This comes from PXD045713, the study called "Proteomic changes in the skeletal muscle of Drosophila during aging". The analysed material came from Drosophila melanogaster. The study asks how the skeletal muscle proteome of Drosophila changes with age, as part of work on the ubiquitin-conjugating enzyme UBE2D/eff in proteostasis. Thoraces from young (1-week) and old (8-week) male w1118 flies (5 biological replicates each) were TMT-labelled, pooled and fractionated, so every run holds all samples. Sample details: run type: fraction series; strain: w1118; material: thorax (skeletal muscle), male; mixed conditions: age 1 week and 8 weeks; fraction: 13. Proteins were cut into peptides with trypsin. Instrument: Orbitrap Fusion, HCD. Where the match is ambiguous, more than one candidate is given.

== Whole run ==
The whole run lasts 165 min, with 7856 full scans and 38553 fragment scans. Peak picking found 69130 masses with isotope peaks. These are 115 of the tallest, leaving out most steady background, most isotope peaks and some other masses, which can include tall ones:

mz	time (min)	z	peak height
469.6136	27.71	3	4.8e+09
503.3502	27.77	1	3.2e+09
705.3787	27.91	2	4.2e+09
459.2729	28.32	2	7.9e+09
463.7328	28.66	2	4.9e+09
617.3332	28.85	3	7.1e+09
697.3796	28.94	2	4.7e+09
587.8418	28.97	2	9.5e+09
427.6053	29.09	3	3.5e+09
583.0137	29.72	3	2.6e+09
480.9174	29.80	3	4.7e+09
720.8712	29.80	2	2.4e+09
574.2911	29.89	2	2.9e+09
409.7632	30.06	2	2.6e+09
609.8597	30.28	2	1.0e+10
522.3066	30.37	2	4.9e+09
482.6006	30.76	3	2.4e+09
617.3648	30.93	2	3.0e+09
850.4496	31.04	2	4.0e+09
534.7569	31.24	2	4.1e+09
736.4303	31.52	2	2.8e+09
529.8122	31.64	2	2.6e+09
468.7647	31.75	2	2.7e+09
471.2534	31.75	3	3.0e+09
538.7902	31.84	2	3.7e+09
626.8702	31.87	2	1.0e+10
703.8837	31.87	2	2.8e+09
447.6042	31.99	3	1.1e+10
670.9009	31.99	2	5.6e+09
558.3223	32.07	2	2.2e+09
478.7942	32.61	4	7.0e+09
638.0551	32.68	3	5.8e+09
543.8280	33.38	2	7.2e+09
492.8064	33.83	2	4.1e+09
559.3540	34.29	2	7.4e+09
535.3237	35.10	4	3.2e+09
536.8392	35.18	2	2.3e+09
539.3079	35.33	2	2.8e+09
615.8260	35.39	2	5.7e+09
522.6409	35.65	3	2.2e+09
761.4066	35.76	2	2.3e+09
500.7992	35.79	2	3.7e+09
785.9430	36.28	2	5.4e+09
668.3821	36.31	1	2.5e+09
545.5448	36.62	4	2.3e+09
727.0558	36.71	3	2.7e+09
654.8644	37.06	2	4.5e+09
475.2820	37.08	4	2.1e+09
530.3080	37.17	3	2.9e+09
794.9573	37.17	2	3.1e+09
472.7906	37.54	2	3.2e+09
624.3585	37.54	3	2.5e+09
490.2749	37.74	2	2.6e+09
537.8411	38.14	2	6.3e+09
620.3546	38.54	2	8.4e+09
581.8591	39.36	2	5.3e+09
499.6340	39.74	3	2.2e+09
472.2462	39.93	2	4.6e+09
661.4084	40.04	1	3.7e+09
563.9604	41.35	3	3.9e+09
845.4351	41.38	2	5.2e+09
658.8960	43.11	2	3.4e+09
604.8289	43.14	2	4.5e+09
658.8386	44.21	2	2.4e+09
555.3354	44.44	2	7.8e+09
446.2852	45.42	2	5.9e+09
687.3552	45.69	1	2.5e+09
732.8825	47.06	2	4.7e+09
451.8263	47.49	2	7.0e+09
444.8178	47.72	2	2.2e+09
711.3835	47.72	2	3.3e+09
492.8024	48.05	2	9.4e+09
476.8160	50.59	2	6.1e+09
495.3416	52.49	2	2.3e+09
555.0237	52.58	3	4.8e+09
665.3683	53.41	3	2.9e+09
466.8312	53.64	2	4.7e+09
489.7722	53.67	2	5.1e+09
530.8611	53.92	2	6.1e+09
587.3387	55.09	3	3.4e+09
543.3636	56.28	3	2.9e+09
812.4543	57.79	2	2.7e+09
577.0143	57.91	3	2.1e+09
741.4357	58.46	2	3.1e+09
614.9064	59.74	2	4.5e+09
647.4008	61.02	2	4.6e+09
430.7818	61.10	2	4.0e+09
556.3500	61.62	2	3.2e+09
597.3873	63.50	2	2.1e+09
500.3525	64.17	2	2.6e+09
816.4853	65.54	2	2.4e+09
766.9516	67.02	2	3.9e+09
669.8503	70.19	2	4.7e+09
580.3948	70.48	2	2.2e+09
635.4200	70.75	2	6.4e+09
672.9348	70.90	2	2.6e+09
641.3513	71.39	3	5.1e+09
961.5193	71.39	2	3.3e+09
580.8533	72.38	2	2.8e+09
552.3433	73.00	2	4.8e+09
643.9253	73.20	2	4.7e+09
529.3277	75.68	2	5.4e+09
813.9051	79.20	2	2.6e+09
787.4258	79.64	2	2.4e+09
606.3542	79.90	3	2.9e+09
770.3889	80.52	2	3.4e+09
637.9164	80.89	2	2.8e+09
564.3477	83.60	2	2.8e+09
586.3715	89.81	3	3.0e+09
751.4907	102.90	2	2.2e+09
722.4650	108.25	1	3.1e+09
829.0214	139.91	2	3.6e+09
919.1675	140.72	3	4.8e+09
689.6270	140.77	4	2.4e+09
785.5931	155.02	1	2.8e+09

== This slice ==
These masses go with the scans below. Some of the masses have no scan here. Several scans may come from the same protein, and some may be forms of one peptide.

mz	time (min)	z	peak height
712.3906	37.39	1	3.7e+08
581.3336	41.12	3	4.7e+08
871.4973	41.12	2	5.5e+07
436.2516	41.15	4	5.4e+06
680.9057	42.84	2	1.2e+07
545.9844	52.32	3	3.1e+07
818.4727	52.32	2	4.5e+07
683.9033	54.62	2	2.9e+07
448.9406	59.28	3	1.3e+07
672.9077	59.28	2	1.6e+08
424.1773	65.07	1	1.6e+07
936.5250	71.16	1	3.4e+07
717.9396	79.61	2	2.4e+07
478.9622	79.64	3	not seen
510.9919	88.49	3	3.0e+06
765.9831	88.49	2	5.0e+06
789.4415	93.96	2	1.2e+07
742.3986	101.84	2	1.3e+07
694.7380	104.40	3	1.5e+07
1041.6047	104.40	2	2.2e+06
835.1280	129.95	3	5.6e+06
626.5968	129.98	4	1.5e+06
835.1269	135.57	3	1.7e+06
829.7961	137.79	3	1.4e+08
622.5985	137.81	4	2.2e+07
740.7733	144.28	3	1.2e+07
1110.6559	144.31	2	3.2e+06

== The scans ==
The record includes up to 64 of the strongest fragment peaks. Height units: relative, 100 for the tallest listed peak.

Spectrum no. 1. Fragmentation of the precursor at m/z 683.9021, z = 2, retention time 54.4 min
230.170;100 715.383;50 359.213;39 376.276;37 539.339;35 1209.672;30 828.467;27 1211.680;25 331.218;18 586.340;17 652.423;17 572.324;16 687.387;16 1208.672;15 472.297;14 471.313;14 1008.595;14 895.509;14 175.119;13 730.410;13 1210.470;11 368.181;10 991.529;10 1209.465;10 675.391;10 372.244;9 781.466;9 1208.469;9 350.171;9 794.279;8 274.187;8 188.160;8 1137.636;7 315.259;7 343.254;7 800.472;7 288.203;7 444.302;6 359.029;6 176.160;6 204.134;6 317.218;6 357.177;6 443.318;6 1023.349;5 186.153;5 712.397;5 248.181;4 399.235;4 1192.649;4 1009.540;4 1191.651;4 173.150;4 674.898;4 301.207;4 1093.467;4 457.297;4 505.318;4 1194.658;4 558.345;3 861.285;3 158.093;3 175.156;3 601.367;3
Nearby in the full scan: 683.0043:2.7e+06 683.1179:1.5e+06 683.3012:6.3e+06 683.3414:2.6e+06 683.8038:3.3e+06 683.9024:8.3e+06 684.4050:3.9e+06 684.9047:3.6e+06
Top candidate: (tmt)-ELNEIYK(tmt)
Estimated confidence: secure, 99%
Identified fragments:
376.276: y1
539.339: y2
652.423: y3
781.466: y4
895.509: y5
1008.595: y6
359.213: b1
472.297: b2
586.340: b3
715.383: b4
828.467: b5
991.529: b6
331.218: a1
444.302: a2
558.345: a3
687.387: a4
800.472: a5
674.898: precursor-18^2
675.391: precursor-17^2
357.177: int. LNE
230.170: cleaved tag

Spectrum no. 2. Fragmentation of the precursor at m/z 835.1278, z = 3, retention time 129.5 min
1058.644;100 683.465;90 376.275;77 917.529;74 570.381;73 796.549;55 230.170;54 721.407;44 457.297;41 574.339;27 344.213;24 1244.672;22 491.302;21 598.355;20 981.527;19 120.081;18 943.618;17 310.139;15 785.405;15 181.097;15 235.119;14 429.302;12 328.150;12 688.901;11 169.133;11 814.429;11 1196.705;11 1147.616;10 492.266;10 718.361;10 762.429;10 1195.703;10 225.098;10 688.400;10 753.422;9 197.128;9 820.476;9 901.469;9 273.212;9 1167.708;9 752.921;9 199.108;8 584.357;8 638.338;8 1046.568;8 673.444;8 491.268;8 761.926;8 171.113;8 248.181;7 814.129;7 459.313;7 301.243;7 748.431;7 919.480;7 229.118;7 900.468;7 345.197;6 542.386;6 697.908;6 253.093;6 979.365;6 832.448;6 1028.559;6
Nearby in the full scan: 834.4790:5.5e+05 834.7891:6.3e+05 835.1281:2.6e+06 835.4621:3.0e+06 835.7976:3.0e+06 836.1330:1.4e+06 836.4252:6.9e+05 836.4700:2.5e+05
Top candidate: (tmt)-NLLLLFDHPTEPVFM(ox)DK(tmt)
Estimated confidence: secure, 99%
Identified fragments:
376.275: y1
491.302: y2
638.338: y3
785.405: y4
981.527: y6
491.268: y6^2
344.213: b1
457.297: b2
570.381: b3
683.465: b4
796.549: b5
943.618: b6
1058.644: b7
1195.703: b8
598.355: b8^2
761.926: b11^2
574.339: y3-64
721.407: y4-64
820.476: y5-64
917.529: y6-64
1046.568: y7-64
1147.616: y8-64
1244.672: y9-64
688.400: b10-18^2
752.921: b11-18^2
429.302: a2
542.386: a3
1167.708: a8
169.133: int. PV-28
171.113: int. PT-28
181.097: int. PT-18
197.128: int. PV
199.108: int. PT
225.098: int. DH-28
235.119: int. HP
253.093: int. DH
310.139: int. PTE-18
328.150: int. PTE
120.081: Imm-F
230.170: cleaved tag
688.901: b10-18^2+i
753.422: b11-18^2+i
762.429: b11^2+i
1196.705: b8+i

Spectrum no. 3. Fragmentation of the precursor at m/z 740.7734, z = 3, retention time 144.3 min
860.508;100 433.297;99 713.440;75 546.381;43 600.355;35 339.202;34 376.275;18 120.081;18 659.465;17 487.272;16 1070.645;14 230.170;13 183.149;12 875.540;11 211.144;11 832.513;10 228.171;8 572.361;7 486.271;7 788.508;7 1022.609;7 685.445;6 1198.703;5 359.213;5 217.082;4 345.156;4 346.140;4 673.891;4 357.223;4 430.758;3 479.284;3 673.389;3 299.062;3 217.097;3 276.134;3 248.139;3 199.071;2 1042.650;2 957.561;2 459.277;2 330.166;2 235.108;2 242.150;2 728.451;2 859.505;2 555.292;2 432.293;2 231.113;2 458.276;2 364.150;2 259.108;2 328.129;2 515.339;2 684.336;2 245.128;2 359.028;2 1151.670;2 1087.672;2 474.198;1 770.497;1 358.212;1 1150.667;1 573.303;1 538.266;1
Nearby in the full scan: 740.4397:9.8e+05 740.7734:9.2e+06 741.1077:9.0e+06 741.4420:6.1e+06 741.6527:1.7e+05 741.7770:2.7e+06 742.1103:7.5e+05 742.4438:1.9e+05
Top candidate: (tmt)-EQLLFPLQFSELLGK(tmt)
Estimated confidence: secure, 99%
Identified fragments:
376.275: y1
433.297: y2
546.381: y3
659.465: y4
788.508: y5
875.540: y6
1022.609: y7
1150.667: y8
359.213: b1
487.272: b2
600.355: b3
713.440: b4
860.508: b5
957.561: b6
1070.645: b7
1198.703: b8
770.497: y5-18
459.277: a2
572.361: a3
685.445: a4
832.513: a5
1042.650: a7
183.149: int. PL-28
199.071: int. SE-18
211.144: int. PL
217.082: int. SE
217.097: int. FS-18
235.108: int. FS
242.150: int. QL
245.128: int. FP
248.139: int. QF-28
276.134: int. QF
330.166: int. SEL
339.202: int. PLQ
346.140: int. FSE-18
358.212: int. LFP
364.150: int. FSE
486.271: int. FPLQ
573.303: int. PLQFS
120.081: Imm-F
230.170: cleaved tag
1151.670: y8+i

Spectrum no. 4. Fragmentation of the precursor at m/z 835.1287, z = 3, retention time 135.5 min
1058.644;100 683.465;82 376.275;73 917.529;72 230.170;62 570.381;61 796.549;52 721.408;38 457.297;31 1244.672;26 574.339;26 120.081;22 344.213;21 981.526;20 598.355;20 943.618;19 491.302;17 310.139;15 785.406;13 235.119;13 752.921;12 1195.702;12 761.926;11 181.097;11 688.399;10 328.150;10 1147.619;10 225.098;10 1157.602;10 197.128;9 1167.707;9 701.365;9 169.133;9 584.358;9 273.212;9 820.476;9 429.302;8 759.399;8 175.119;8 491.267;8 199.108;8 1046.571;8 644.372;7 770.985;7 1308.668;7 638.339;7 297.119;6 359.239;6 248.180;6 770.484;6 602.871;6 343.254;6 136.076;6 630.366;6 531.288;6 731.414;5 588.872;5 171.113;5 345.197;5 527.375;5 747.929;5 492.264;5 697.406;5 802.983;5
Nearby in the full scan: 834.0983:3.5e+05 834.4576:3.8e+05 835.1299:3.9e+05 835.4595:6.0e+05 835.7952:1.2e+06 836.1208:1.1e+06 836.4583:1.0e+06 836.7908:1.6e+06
Same precursor as scan 2, but 6 min later. Shared peaks include scan 2's b8^2, b11^2, y1, y2, y3, y4, y6 and y6^2.
Top candidate: (tmt)-NLLLLFDHPTEPVFM(ox)DK(tmt)
Estimated confidence: secure, 99%
Identified fragments:
376.275: y1
491.302: y2
638.339: y3
785.406: y4
981.526: y6
491.267: y6^2
1308.668: y9
344.213: b1
457.297: b2
570.381: b3
683.465: b4
796.549: b5
943.618: b6
1058.644: b7
1195.702: b8
598.355: b8^2
697.406: b10^2
761.926: b11^2
574.339: y3-64
721.408: y4-64
820.476: y5-64
917.529: y6-64
1046.571: y7-64
1147.619: y8-64
1244.672: y9-64
688.399: b10-18^2
752.921: b11-18^2
429.302: a2
1167.707: a8
169.133: int. PV-28
171.113: int. PT-28
181.097: int. PT-18
197.128: int. PV
199.108: int. PT
235.119: int. HP
310.139: int. PTE-18
328.150: int. PTE
120.081: Imm-F
230.170: cleaved tag

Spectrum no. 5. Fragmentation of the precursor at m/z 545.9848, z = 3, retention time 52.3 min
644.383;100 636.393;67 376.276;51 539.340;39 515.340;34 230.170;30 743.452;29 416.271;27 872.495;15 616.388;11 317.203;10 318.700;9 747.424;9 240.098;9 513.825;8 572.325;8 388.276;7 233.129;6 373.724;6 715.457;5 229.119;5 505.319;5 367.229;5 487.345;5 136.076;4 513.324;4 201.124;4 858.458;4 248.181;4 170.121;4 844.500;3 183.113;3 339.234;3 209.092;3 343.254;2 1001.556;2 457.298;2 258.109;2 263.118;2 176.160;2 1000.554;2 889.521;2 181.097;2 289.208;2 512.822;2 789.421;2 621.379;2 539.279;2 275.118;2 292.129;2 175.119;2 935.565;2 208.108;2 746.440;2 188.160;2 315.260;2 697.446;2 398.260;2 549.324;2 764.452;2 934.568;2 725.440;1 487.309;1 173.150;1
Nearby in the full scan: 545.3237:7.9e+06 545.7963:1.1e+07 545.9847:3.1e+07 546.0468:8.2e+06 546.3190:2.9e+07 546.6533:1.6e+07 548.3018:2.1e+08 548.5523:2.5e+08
Top candidate: (tmt)-SVVEVEQPYK(tmt)
Estimated confidence: secure, 99%
Identified fragments:
376.276: y1
539.340: y2
636.393: y3
318.700: y3^2
764.452: y4
317.203: b1
416.271: b2
515.340: b3
644.383: b4
743.452: b5
872.495: b6
1000.554: b7
746.440: y4-18
747.424: y4-17
398.260: b2-18
725.440: b5-18
289.208: a1
388.276: a2
487.345: a3
616.388: a4
715.457: a5
844.500: a6
201.124: int. VE-28
229.119: int. VE
240.098: int. EQ-18
258.109: int. EQ
136.076: Imm-Y
230.170: cleaved tag
1001.556: b7+i

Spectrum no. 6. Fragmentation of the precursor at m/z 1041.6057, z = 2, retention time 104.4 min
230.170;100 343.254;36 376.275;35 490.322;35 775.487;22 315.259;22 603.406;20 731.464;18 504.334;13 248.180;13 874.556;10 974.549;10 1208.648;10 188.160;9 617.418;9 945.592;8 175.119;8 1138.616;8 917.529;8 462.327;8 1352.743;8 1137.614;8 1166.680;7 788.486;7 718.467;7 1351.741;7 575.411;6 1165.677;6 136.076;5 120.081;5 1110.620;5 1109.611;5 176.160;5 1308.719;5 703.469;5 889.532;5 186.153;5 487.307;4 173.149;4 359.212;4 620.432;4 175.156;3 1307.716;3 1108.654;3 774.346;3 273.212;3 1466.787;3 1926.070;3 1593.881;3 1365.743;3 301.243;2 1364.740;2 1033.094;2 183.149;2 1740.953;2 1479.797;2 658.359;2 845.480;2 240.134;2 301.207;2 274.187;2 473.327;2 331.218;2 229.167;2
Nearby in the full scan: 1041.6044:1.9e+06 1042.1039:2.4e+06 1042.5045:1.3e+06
Top candidate: (tmt)-LFLQGEGYAVGTLQK(tmt)
Estimated confidence: secure, 99%
Identified fragments:
376.275: y1
504.334: y2
617.418: y3
718.467: y4
775.487: y5
874.556: y6
945.592: y7
1108.654: y8
1165.677: y9
1351.741: y11
1479.797: y12
343.254: b1
490.322: b2
603.406: b3
731.464: b4
788.486: b5
917.529: b6
974.549: b7
1137.614: b8
1208.648: b9
1307.716: b10
1364.740: b11
487.307: y2-17
315.259: a1
462.327: a2
575.411: a3
703.469: a4
889.532: a6
1109.611: a8
1033.094: precursor-17^2
120.081: Imm-F
136.076: Imm-Y
230.170: cleaved tag
1110.620: a8+i
1138.616: b8+i
1166.680: y9+i
1308.719: b10+i
1352.743: y11+i
1365.743: b11+i

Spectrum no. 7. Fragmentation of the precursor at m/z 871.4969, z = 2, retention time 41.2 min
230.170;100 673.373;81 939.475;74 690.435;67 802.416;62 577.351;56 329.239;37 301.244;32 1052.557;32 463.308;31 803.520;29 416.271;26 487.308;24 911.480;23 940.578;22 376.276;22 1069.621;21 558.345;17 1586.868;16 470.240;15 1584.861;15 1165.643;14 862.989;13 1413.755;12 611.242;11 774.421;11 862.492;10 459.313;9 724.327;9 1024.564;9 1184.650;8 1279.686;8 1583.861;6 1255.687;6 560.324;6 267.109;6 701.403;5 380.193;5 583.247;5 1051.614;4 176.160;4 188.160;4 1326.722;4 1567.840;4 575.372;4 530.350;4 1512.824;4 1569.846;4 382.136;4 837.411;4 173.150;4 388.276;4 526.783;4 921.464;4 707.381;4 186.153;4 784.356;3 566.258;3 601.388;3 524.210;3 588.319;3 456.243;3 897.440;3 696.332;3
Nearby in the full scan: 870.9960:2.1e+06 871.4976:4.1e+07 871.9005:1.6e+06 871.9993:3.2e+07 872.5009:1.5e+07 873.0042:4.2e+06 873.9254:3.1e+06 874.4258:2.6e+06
Top candidate: (tmt)-VSAADEHIINSK(tmt)
Estimated confidence: secure, 99%
Identified fragments:
376.276: y1
463.308: y2
577.351: y3
690.435: y4
803.520: y5
940.578: y6
1069.621: y7
1184.650: y8
1255.687: y9
1326.722: y10
1413.755: y11
707.381: y11^2
329.239: b1
416.271: b2
487.308: b3
558.345: b4
673.373: b5
802.416: b6
939.475: b7
470.240: b7^2
1052.557: b8
526.783: b8^2
1165.643: b9
1279.686: b10
560.324: y3-17
1051.614: y7-18
921.464: b7-18
301.244: a1
388.276: a2
459.313: a3
530.350: a4
774.421: a6
911.480: a7
1024.564: a8
862.492: precursor-18^2
862.989: precursor-17^2
267.109: int. EH
380.193: int. EHI
382.136: int. DEH
230.170: cleaved tag

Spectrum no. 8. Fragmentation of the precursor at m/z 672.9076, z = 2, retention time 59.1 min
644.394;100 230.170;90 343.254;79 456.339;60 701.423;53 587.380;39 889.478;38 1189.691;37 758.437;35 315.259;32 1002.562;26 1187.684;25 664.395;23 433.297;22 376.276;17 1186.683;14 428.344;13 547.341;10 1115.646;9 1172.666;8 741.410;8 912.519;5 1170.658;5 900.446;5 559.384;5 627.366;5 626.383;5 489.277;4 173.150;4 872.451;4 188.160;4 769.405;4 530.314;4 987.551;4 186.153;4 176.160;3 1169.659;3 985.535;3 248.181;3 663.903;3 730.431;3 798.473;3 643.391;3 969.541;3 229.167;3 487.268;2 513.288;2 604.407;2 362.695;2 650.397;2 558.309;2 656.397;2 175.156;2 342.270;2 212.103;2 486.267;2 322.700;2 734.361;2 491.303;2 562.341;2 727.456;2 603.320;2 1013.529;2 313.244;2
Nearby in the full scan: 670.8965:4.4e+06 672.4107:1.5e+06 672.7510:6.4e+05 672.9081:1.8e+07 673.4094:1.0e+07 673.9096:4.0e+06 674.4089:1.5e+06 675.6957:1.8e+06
Top candidate: (tmt)-LIMNPNGK(tmt)
Estimated confidence: secure, 99%
Identified fragments:
376.276: y1
433.297: y2
547.341: y3
644.394: y4
322.700: y4^2
758.437: y5
889.478: y6
1002.562: y7
343.254: b1
456.339: b2
587.380: b3
701.423: b4
798.473: b5
912.519: b6
969.541: b7
530.314: y3-17
626.383: y4-18
627.366: y4-17
741.410: y5-17
872.451: y6-17
985.535: y7-17
315.259: a1
428.344: a2
559.384: a3
663.903: precursor-18^2
664.395: precursor-17^2
212.103: int. NP
230.170: cleaved tag

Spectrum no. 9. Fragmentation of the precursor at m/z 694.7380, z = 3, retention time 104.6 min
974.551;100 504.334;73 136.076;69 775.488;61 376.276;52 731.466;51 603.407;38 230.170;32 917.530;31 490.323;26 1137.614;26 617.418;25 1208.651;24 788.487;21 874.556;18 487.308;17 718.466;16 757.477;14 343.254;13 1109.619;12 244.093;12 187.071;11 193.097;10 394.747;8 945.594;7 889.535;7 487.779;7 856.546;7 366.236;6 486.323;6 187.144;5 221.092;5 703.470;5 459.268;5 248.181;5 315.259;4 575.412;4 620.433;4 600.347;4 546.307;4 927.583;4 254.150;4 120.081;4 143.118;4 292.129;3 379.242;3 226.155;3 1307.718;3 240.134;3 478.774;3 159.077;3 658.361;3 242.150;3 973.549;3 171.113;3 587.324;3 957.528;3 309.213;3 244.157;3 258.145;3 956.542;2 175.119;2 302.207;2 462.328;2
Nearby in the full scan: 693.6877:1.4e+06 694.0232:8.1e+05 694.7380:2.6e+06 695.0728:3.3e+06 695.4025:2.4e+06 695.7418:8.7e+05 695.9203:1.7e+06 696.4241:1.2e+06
The same neutral mass as scan 6, in a different charge state and at about the same time. The peaks in common include that scan's b10, y1, y2, y3, y4, y5, y6 and y7.
Top candidate: (tmt)-LFLQGEGYAVGTLQK(tmt)
Estimated confidence: secure, 99%
Identified fragments:
376.276: y1
504.334: y2
617.418: y3
309.213: y3^2
718.466: y4
775.488: y5
874.556: y6
945.594: y7
343.254: b1
490.323: b2
603.407: b3
731.466: b4
788.487: b5
917.530: b6
974.551: b7
1137.614: b8
1208.651: b9
1307.718: b10
486.323: y2-18
487.308: y2-17
244.157: y2-17^2
757.477: y5-18
379.242: y5-18^2
856.546: y6-18
927.583: y7-18
956.542: b7-18
957.528: b7-17
315.259: a1
462.328: a2
575.412: a3
703.470: a4
889.535: a6
1109.619: a8
143.118: int. AV-28
159.077: int. GT
171.113: int. AV
187.071: int. GE
193.097: int. GY-28
221.092: int. GY
240.134: int. VGT-18
242.150: int. LQ
244.093: int. GEG
258.145: int. VGT
292.129: int. GYA
120.081: Imm-F
136.076: Imm-Y
230.170: cleaved tag

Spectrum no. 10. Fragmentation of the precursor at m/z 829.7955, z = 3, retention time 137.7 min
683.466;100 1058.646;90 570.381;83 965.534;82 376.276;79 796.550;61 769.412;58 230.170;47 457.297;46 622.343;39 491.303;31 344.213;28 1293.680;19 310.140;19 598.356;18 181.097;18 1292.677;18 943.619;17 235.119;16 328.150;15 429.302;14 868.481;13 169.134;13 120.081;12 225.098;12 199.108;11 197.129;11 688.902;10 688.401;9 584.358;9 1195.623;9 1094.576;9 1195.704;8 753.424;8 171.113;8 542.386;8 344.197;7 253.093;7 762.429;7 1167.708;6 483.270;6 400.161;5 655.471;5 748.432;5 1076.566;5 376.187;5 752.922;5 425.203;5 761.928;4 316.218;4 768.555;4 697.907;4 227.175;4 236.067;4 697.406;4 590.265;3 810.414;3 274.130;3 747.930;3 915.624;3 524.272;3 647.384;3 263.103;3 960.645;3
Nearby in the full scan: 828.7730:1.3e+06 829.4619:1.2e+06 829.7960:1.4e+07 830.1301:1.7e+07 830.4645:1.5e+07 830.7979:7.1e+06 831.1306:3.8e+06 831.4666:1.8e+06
Relative to scan 2, this peptide measures about 16.00 Da lighter. Recurring here: scan 2's b5, b6, b7, b8, b8^2, b11^2, y1 and y2. Moved by the same mass, divided by the ion's charge: scan 2's y3 to 622.343, y4 to 769.412, y6 to 965.534, y6^2 to 483.270.
Top candidate: (tmt)-NLLLLFDHPTEPVFMDK(tmt)
Estimated confidence: secure, 99%
Identified fragments:
376.276: y1
491.303: y2
622.343: y3
769.412: y4
868.481: y5
965.534: y6
483.270: y6^2
1094.576: y7
1195.623: y8
1292.677: y9
344.213: b1
457.297: b2
570.381: b3
683.466: b4
796.550: b5
943.619: b6
1058.646: b7
1195.704: b8
598.356: b8^2
697.406: b10^2
761.928: b11^2
1076.566: y7-18
688.401: b10-18^2
752.922: b11-18^2
316.218: a1
429.302: a2
542.386: a3
655.471: a4
768.555: a5
915.624: a6
1167.708: a8
169.134: int. PV-28
171.113: int. PT-28
181.097: int. PT-18
197.129: int. PV
199.108: int. PT
225.098: int. DH-28
227.175: int. LL
235.119: int. HP
253.093: int. DH
263.103: int. FD
310.140: int. PTE-18
328.150: int. PTE
344.197: int. PVF
376.187: int. LFD
400.161: int. FDH
425.203: int. PTEP
524.272: int. PTEPV
590.265: int. PVFMD
120.081: Imm-F
230.170: cleaved tag
688.902: b10-18^2+i
697.907: b10^2+i
753.424: b11-18^2+i
762.429: b11^2+i
1293.680: y9+i

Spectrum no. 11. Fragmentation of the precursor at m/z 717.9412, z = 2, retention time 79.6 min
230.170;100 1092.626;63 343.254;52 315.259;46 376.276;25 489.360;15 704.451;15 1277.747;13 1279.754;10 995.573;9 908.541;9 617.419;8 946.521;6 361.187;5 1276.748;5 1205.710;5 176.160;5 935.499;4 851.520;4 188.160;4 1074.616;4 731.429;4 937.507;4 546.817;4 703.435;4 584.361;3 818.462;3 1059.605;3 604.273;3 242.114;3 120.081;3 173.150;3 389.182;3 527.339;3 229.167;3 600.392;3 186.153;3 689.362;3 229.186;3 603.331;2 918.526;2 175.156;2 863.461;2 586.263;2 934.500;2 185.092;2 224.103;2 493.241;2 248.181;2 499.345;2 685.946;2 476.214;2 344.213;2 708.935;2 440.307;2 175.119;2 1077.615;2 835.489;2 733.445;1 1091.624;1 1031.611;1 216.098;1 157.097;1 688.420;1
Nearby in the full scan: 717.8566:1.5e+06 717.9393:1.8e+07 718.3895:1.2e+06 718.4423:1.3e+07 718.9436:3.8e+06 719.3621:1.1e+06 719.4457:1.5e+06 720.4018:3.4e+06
Top candidate: (tmt)-LPSGFSQLK(tmt)
Estimated confidence: secure, 99%
Identified fragments:
376.276: y1
489.360: y2
617.419: y3
704.451: y4
851.520: y5
908.541: y6
995.573: y7
1092.626: y8
546.817: y8^2
343.254: b1
440.307: b2
527.339: b3
584.361: b4
731.429: b5
818.462: b6
946.521: b7
1059.605: b8
600.392: y3-17
344.213: y4-17^2
1074.616: y8-18
315.259: a1
499.345: a3
703.435: a5
918.526: a7
1031.611: a8
708.935: precursor-18^2
157.097: int. PS-28
185.092: int. PS
216.098: int. SQ
224.103: int. PSG-18
242.114: int. PSG
389.182: int. PSGF
476.214: int. PSGFS
604.273: int. PSGFSQ
120.081: Imm-F
230.170: cleaved tag

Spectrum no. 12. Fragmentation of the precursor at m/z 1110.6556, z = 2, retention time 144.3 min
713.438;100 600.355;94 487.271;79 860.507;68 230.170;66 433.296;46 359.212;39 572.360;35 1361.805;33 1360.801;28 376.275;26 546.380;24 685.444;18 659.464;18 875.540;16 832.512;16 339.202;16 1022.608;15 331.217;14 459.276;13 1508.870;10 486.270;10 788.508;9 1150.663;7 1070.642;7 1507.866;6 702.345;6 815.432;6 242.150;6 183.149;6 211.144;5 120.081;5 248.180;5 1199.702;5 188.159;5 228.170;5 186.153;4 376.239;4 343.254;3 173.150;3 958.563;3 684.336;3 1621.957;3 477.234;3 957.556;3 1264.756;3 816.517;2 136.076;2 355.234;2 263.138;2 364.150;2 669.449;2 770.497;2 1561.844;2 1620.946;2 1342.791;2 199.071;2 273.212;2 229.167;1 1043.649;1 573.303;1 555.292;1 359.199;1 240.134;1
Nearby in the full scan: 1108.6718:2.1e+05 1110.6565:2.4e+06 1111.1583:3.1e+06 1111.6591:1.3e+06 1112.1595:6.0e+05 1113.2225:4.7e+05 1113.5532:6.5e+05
Same neutral mass as scan 3, at another charge and at about the same time. Shared peaks include scan 3's y1, y2, y3, y4, y5, y6, y7 and y8.
Top candidate: (tmt)-EQLLFPLQFSELLGK(tmt)
Estimated confidence: secure, 99%
Identified fragments:
376.275: y1
433.296: y2
546.380: y3
659.464: y4
788.508: y5
875.540: y6
1022.608: y7
1150.663: y8
1360.801: y10
1507.866: y11
1620.946: y12
359.212: b1
487.271: b2
600.355: b3
713.438: b4
860.507: b5
957.556: b6
1070.642: b7
1561.844: b11
770.497: y5-18
1342.791: y10-18
331.217: a1
459.276: a2
572.360: a3
685.444: a4
832.512: a5
183.149: int. PL-28
211.144: int. PL
242.150: int. QL
339.202: int. PLQ
355.234: int. QLL
364.150: int. FSE
477.234: int. FSEL
486.270: int. FPLQ
573.303: int. PLQFS
702.345: int. PLQFSE
120.081: Imm-F
230.170: cleaved tag
958.563: b6+i
1361.805: y10+i
1508.870: y11+i

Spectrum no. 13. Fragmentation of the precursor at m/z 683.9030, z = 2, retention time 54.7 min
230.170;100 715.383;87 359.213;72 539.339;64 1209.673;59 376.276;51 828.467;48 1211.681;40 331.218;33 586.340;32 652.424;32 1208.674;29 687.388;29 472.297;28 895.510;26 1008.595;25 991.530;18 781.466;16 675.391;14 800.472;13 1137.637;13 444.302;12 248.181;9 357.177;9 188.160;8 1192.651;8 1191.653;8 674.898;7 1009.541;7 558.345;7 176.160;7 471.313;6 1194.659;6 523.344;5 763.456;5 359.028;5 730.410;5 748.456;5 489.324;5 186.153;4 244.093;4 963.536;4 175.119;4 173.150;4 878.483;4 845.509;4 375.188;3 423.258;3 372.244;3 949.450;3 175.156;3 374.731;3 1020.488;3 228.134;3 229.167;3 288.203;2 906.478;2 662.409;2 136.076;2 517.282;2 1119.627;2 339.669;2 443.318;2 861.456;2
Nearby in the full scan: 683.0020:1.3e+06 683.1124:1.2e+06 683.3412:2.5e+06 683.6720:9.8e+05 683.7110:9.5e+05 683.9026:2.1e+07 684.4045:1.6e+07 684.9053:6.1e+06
Same precursor as scan 1 and at about the same time. Recurring here: that scan's b5, b6, y1, y2, y3, y4, y5 and y6.
Top candidate: (tmt)-ELNEIYK(tmt)
Estimated confidence: secure, 99%
Identified fragments:
376.276: y1
539.339: y2
652.424: y3
781.466: y4
895.510: y5
1008.595: y6
359.213: b1
472.297: b2
586.340: b3
715.383: b4
828.467: b5
991.530: b6
763.456: y4-18
878.483: y5-17
331.218: a1
444.302: a2
558.345: a3
687.388: a4
800.472: a5
963.536: a6
674.898: precursor-18^2
675.391: precursor-17^2
228.134: int. LN
244.093: int. NE
357.177: int. LNE
136.076: Imm-Y
230.170: cleaved tag

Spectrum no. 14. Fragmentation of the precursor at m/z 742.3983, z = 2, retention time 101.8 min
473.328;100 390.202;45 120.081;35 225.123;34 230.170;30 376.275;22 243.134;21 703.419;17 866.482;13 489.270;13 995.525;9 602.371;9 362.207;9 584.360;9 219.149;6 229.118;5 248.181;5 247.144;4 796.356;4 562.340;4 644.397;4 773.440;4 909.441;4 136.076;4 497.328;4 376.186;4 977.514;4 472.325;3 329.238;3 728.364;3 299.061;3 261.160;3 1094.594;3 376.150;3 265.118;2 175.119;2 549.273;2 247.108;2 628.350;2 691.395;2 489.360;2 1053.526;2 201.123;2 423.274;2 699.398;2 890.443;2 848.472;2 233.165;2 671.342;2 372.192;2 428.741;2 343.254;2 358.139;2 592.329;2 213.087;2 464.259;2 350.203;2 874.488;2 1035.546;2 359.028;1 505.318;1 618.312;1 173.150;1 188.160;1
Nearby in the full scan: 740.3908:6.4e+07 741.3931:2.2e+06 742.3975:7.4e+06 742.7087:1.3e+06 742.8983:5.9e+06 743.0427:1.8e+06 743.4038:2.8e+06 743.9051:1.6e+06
Top candidate: (ac)-SLFVEYTEPK(tmt)
Estimated confidence: secure, 99%
Identified fragments:
376.275: y1
473.328: y2
602.371: y3
703.419: y4
866.482: y5
995.525: y6
1094.594: y7
243.134: b2
390.202: b3
489.270: b4
618.312: b5
584.360: y3-18
848.472: y5-18
977.514: y6-18
225.123: b2-18
372.192: b3-18
362.207: a3
201.123: int. VE-28
219.149: int. FV-28
229.118: int. VE
233.165: int. LF-28
247.108: int. YT-18
247.144: int. FV
261.160: int. LF
265.118: int. YT
376.186: int. FVE
120.081: Imm-F
136.076: Imm-Y
230.170: cleaved tag

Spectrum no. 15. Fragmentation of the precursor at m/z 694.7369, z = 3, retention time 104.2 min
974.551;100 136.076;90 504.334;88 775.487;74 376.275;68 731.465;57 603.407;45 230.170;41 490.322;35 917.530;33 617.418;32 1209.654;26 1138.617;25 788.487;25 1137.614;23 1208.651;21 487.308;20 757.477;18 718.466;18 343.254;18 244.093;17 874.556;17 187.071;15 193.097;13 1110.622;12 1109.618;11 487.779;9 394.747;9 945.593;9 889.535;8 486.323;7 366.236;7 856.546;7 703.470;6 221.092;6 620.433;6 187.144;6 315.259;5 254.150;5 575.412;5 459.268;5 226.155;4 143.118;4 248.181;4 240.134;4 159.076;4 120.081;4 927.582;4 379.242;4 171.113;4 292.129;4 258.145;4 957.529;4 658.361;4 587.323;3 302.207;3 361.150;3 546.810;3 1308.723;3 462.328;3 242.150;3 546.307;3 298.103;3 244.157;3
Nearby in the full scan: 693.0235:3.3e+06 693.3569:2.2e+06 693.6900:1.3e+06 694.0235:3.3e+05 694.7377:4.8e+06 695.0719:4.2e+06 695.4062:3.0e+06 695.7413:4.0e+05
The same precursor as scan 9 and at about the same time. Recurring here: that scan's b9, y1, y2, y3, y4, y5, y6 and y7.
Top candidate: (tmt)-LFLQGEGYAVGTLQK(tmt)
Estimated confidence: secure, 99%
Identified fragments:
376.275: y1
504.334: y2
617.418: y3
718.466: y4
775.487: y5
874.556: y6
945.593: y7
343.254: b1
490.322: b2
603.407: b3
731.465: b4
788.487: b5
917.530: b6
974.551: b7
1137.614: b8
1208.651: b9
486.323: y2-18
487.308: y2-17
244.157: y2-17^2
757.477: y5-18
379.242: y5-18^2
856.546: y6-18
927.582: y7-18
957.529: b7-17
315.259: a1
462.328: a2
575.412: a3
703.470: a4
889.535: a6
1109.618: a8
143.118: int. AV-28
159.076: int. GT
171.113: int. AV
187.071: int. GE
193.097: int. GY-28
221.092: int. GY
240.134: int. VGT-18
242.150: int. LQ
244.093: int. GEG
258.145: int. VGT
292.129: int. GYA
120.081: Imm-F
136.076: Imm-Y
230.170: cleaved tag
1110.622: a8+i
1138.617: b8+i
1209.654: b9+i

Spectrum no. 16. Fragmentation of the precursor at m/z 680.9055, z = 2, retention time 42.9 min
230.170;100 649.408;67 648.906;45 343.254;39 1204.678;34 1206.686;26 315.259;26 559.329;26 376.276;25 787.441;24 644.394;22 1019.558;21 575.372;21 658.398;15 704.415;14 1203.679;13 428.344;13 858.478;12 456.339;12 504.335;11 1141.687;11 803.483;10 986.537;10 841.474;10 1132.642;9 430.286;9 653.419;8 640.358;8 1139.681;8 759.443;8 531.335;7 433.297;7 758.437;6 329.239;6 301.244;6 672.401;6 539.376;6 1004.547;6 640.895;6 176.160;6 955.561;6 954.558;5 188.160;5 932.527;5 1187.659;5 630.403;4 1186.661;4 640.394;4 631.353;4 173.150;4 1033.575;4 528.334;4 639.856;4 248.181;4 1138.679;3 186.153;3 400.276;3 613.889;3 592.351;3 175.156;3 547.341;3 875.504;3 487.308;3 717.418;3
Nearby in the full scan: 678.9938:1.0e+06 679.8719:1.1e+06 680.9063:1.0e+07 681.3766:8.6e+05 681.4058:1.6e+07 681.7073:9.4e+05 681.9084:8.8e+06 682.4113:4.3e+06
Against scan 8, the neutral mass is about 16.00 Da heavier. Shared peaks include scan 8's b1, b2, y1, y2, y3, y4 and y5. Moved by the same mass: that scan's b4 to 717.418.
Top candidate: (tmt)-LIM(ox)NPNGK(tmt)
Estimated confidence: secure, 99%
Identified fragments:
376.276: y1
433.297: y2
547.341: y3
644.394: y4
758.437: y5
343.254: b1
456.339: b2
717.418: b4
841.474: y6-64
954.558: y7-64
539.376: b3-64
653.419: b4-64
315.259: a1
428.344: a2
648.906: precursor-64^2
230.170: cleaved tag
649.408: precursor-64^2+i
955.561: y7-64+i

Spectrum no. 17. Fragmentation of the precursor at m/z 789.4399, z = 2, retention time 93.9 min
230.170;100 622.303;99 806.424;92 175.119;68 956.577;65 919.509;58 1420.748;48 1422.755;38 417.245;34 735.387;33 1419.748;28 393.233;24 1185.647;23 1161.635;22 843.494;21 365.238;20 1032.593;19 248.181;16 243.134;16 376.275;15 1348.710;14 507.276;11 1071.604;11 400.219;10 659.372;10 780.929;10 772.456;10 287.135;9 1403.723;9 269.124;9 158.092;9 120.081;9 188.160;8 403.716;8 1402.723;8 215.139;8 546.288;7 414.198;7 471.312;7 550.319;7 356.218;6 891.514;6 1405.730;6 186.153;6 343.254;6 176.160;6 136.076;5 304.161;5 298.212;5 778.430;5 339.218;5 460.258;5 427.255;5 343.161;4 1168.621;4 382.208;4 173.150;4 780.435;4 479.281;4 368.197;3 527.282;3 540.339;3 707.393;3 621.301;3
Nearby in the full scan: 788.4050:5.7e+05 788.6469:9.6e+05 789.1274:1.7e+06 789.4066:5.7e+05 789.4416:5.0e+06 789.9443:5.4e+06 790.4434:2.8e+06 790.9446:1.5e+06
Top candidate: (tmt)-YNDIAILELER
Estimated confidence: secure, 99%
Identified fragments:
175.119: y1
304.161: y2
417.245: y3
546.288: y4
659.372: y5
772.456: y6
843.494: y7
956.577: y8
1071.604: y9
1185.647: y10
393.233: b1
507.276: b2
622.303: b3
735.387: b4
806.424: b5
919.509: b6
1032.593: b7
1161.635: b8
158.092: y1-17
287.135: y2-17
400.219: y3-17
1168.621: y10-17
365.238: a1
479.281: a2
707.393: a4
778.430: a5
891.514: a6
780.435: precursor-18^2
780.929: precursor-17^2
215.139: int. LE-28
243.134: int. LE
298.212: int. IAI
343.161: int. NDI
356.218: int. ILE
414.198: int. NDIA
427.255: int. AILE
136.076: Imm-Y
230.170: cleaved tag

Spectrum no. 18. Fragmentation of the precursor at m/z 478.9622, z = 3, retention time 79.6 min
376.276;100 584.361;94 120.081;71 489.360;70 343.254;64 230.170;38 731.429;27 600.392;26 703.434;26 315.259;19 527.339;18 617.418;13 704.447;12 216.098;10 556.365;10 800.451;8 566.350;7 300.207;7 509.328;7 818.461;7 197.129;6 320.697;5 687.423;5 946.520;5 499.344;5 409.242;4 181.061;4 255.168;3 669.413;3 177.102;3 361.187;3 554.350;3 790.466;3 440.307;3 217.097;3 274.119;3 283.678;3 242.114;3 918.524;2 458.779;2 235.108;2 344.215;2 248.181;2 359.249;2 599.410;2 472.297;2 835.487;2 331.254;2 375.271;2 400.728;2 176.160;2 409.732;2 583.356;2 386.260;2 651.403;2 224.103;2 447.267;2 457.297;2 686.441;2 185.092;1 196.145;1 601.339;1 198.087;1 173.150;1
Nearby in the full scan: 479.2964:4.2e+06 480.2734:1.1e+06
Same neutral mass as scan 11, at another charge and at about the same time. Shared peaks include that scan's b4, b5, b6, b7, y1, y2, y3 and y4.
Top candidate: (tmt)-LPSGFSQLK(tmt)
Estimated confidence: secure, 99%
Identified fragments:
376.276: y1
489.360: y2
617.418: y3
704.447: y4
343.254: b1
440.307: b2
527.339: b3
584.361: b4
731.429: b5
818.461: b6
946.520: b7
359.249: y1-17
599.410: y3-18
600.392: y3-17
686.441: y4-18
687.423: y4-17
344.215: y4-17^2
509.328: b3-18
566.350: b4-18
800.451: b6-18
315.259: a1
499.344: a3
556.365: a4
703.434: a5
790.466: a6
918.524: a7
185.092: int. PS
198.087: int. SQ-18
216.098: int. SQ
217.097: int. FS-18
224.103: int. PSG-18
235.108: int. FS
242.114: int. PSG
120.081: Imm-F
230.170: cleaved tag

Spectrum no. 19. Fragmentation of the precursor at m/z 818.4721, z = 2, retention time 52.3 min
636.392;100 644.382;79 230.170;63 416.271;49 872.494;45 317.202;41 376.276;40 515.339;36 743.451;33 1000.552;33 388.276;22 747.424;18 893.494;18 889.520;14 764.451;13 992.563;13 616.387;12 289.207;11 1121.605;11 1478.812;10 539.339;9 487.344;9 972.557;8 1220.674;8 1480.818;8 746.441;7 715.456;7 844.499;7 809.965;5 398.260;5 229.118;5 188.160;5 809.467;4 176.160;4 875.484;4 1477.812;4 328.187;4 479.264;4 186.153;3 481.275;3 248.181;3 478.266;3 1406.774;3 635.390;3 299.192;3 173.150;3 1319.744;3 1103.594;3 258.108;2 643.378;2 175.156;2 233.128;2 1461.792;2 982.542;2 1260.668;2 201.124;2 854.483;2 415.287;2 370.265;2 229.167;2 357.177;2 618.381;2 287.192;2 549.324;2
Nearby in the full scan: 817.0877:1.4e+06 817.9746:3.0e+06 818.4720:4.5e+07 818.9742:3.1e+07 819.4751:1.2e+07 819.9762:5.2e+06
The same neutral mass as scan 5, at another charge and at about the same time. Shared peaks include that scan's b4, b5, b6, b7, y1, y2, y3 and y4.
Top candidate: (tmt)-SVVEVEQPYK(tmt)
Estimated confidence: secure, 99%
Identified fragments:
376.276: y1
539.339: y2
636.392: y3
764.451: y4
893.494: y5
992.563: y6
1121.605: y7
1220.674: y8
1319.744: y9
317.202: b1
416.271: b2
515.339: b3
644.382: b4
743.451: b5
872.494: b6
1000.552: b7
1260.668: b9
618.381: y3-18
746.441: y4-18
747.424: y4-17
875.484: y5-18
1103.594: y7-18
398.260: b2-18
854.483: b6-18
982.542: b7-18
289.207: a1
388.276: a2
487.344: a3
616.387: a4
715.456: a5
844.499: a6
972.557: a7
809.467: precursor-18^2
809.965: precursor-17^2
201.124: int. VE-28
229.118: int. VE
258.108: int. EQ
328.187: int. VVE
357.177: int. VEQ
230.170: cleaved tag

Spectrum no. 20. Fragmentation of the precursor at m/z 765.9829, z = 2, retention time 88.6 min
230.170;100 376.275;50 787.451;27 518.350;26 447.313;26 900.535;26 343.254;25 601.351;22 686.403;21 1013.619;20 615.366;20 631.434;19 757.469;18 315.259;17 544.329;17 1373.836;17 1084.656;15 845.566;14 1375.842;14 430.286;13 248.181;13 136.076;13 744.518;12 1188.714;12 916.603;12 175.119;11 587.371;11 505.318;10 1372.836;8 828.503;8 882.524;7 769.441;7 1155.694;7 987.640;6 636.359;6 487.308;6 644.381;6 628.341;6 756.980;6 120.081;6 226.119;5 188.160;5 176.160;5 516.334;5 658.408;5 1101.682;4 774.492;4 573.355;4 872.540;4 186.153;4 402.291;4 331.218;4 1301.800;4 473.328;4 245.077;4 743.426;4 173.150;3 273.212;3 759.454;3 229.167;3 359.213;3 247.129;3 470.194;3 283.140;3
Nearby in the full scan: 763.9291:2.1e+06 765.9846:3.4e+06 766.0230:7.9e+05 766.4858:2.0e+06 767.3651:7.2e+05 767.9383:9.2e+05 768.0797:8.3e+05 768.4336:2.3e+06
Top candidate: (tmt)-LSNAATLLAAK(tmt)
Estimated confidence: secure, 99%
Identified fragments:
376.275: y1
447.313: y2
518.350: y3
631.434: y4
744.518: y5
845.566: y6
916.603: y7
987.640: y8
1101.682: y9
1188.714: y10
343.254: b1
430.286: b2
544.329: b3
615.366: b4
686.403: b5
787.451: b6
900.535: b7
1013.619: b8
1084.656: b9
1155.694: b10
769.441: b6-18
882.524: b7-18
315.259: a1
402.291: a2
516.334: a3
587.371: a4
658.408: a5
759.454: a6
872.540: a7
756.980: precursor-18^2
757.469: precursor-17^2
230.170: cleaved tag

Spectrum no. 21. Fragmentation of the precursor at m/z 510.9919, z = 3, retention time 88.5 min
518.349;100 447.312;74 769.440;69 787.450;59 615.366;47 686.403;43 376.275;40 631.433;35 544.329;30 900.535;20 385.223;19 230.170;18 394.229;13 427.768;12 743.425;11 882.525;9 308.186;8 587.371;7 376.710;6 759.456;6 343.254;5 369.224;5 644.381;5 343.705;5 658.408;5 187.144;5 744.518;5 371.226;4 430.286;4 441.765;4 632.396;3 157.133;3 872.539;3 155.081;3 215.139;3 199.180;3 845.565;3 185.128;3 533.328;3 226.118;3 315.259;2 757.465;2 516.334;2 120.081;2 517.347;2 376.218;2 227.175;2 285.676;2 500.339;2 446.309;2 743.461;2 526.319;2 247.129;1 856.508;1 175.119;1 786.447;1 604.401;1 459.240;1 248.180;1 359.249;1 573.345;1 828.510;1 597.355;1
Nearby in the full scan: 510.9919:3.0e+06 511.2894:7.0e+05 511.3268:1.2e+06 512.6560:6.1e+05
Same neutral mass as scan 20, in a different charge state and at about the same time. The peaks in common include scan 20's b6, b7, y1, y2, y3, y4, y5 and y6.
Top candidate: (tmt)-LSNAATLLAAK(tmt)
Estimated confidence: secure, 99%
Identified fragments:
376.275: y1
447.312: y2
518.349: y3
631.433: y4
744.518: y5
845.565: y6
343.254: b1
430.286: b2
544.329: b3
615.366: b4
686.403: b5
787.450: b6
900.535: b7
359.249: y1-17
500.339: y3-18
526.319: b3-18
597.355: b4-18
769.440: b6-18
882.525: b7-18
315.259: a1
516.334: a3
587.371: a4
658.408: a5
759.456: a6
872.539: a7
157.133: int. LA-28
185.128: int. LA
187.144: int. TL-28
199.180: int. LL-28
215.139: int. TL
227.175: int. LL
230.170: cleaved tag

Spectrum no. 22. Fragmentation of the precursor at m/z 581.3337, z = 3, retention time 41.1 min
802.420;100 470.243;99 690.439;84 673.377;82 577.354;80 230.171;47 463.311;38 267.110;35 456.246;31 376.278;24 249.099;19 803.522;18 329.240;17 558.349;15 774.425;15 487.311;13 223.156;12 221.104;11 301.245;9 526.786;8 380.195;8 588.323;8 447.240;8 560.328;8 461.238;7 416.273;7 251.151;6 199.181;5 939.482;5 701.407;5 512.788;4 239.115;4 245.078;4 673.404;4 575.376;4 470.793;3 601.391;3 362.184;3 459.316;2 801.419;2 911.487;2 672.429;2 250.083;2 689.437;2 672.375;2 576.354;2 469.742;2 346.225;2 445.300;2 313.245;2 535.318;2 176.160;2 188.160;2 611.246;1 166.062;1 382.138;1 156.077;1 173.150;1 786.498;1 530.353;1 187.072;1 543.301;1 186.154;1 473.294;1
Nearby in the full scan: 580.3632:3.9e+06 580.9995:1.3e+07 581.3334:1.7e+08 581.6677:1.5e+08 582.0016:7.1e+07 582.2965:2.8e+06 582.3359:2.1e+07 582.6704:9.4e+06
The same neutral mass as scan 7, in a different charge state and at about the same time. Shared peaks include scan 7's b7, b7^2, b8^2, y1, y2, y3, y4 and y5.
Top candidate: (tmt)-VSAADEHIINSK(tmt)
Estimated confidence: secure, 99%
Identified fragments:
376.278: y1
463.311: y2
577.354: y3
690.439: y4
803.522: y5
470.793: y6^2
535.318: y7^2
329.240: b1
416.273: b2
487.311: b3
558.349: b4
673.377: b5
802.420: b6
939.482: b7
470.243: b7^2
526.786: b8^2
445.300: y2-18
223.156: y2-18^2
560.328: y3-17
672.429: y4-18
786.498: y5-17
461.238: b7-18^2
301.245: a1
459.316: a3
530.353: a4
774.425: a6
911.487: a7
187.072: int. AD
239.115: int. EH-28
245.078: int. DE
249.099: int. EH-18
251.151: int. HI
267.110: int. EH
362.184: int. EHI-18
380.195: int. EHI
382.138: int. DEH
230.171: cleaved tag

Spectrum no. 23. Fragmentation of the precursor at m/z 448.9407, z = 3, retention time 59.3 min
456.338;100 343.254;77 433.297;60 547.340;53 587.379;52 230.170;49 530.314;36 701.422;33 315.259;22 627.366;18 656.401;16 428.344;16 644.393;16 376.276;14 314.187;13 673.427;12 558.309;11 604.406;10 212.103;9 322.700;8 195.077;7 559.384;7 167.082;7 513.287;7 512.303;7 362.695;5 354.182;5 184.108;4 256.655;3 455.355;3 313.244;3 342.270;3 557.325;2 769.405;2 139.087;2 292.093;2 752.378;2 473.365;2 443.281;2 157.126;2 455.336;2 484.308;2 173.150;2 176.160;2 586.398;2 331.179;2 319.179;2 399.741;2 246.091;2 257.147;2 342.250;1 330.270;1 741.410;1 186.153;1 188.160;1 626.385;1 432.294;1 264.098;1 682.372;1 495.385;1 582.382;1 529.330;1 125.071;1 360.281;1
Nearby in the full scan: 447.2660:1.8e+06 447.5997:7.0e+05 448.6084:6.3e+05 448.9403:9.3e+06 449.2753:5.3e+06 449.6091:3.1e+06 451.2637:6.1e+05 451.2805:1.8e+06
The same neutral mass as scan 8, at another charge and at about the same time. Shared peaks include that scan's b2, b3, b4, y1, y2, y3, y4 and y4^2.
Top candidate: (tmt)-LIMNPNGK(tmt)
Estimated confidence: secure, 99%
Identified fragments:
376.276: y1
433.297: y2
547.340: y3
644.393: y4
322.700: y4^2
343.254: b1
456.338: b2
587.379: b3
701.422: b4
529.330: y3-18
530.314: y3-17
626.385: y4-18
627.366: y4-17
314.187: y4-17^2
741.410: y5-17
315.259: a1
428.344: a2
559.384: a3
673.427: a4
184.108: int. NP-28
212.103: int. NP
246.091: int. MN
230.170: cleaved tag

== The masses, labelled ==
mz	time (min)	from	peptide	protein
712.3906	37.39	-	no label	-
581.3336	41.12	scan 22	(tmt)-VSAADEHIINSK(tmt)	sqd
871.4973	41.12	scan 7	(tmt)-VSAADEHIINSK(tmt)	sqd
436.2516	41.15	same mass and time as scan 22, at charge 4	(tmt)-VSAADEHIINSK(tmt)	sqd
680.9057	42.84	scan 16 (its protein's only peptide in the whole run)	(tmt)-LIM(ox)NPNGK(tmt)	Uncharacterized protein, isoform L (H9XVM9) (rests on one peptide)
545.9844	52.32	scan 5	(tmt)-SVVEVEQPYK(tmt)	scrib
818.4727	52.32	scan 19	(tmt)-SVVEVEQPYK(tmt)	scrib
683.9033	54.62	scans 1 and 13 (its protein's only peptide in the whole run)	(tmt)-ELNEIYK(tmt)	Irk2 (rests on one peptide)
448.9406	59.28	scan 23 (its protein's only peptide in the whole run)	(tmt)-LIMNPNGK(tmt)	Uncharacterized protein, isoform L (H9XVM9) (rests on one peptide)
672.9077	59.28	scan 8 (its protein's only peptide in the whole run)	(tmt)-LIMNPNGK(tmt)	Uncharacterized protein, isoform L (H9XVM9) (rests on one peptide)
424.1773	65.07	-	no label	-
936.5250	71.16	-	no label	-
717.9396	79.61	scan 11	(tmt)-LPSGFSQLK(tmt)	scrib
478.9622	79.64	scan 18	(tmt)-LPSGFSQLK(tmt)	scrib
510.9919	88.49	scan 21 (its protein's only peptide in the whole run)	(tmt)-LSNAATLLAAK(tmt)	crp (rests on one peptide)
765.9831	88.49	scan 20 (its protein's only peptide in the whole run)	(tmt)-LSNAATLLAAK(tmt)	crp (rests on one peptide)
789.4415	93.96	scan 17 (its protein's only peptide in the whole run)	(tmt)-YNDIAILELER	psh (rests on one peptide)
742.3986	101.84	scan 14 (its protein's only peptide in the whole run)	(ac)-SLFVEYTEPK(tmt)	Hgsnat (rests on one peptide)
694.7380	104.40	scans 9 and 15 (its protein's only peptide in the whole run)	(tmt)-LFLQGEGYAVGTLQK(tmt)	MESK2 (rests on one peptide)
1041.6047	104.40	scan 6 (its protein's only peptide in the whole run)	(tmt)-LFLQGEGYAVGTLQK(tmt)	MESK2 (rests on one peptide)
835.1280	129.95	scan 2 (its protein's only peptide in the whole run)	(tmt)-NLLLLFDHPTEPVFM(ox)DK(tmt)	PPO2 (or a close relative) (rests on one peptide)
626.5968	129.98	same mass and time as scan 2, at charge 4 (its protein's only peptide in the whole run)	(tmt)-NLLLLFDHPTEPVFM(ox)DK(tmt)	PPO2 (or a close relative) (rests on one peptide)
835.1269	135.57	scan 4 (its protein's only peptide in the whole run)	(tmt)-NLLLLFDHPTEPVFM(ox)DK(tmt)	PPO2 (or a close relative) (rests on one peptide)
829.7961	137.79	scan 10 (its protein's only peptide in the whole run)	(tmt)-NLLLLFDHPTEPVFMDK(tmt)	PPO2 (or a close relative) (rests on one peptide)
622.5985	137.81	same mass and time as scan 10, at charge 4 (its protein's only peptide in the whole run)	(tmt)-NLLLLFDHPTEPVFMDK(tmt)	PPO2 (or a close relative) (rests on one peptide)
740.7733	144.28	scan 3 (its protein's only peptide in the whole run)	(tmt)-EQLLFPLQFSELLGK(tmt)	mRpS9 (rests on one peptide)
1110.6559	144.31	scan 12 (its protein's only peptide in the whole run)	(tmt)-EQLLFPLQFSELLGK(tmt)	mRpS9 (rests on one peptide)

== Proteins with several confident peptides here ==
- Scans 5, 11, 18 and 19: 2 peptides of Protein lap4 (scrib, Q7KRY7). These scans cover residues 121-129 and 1054-1063 of its 1851 residues.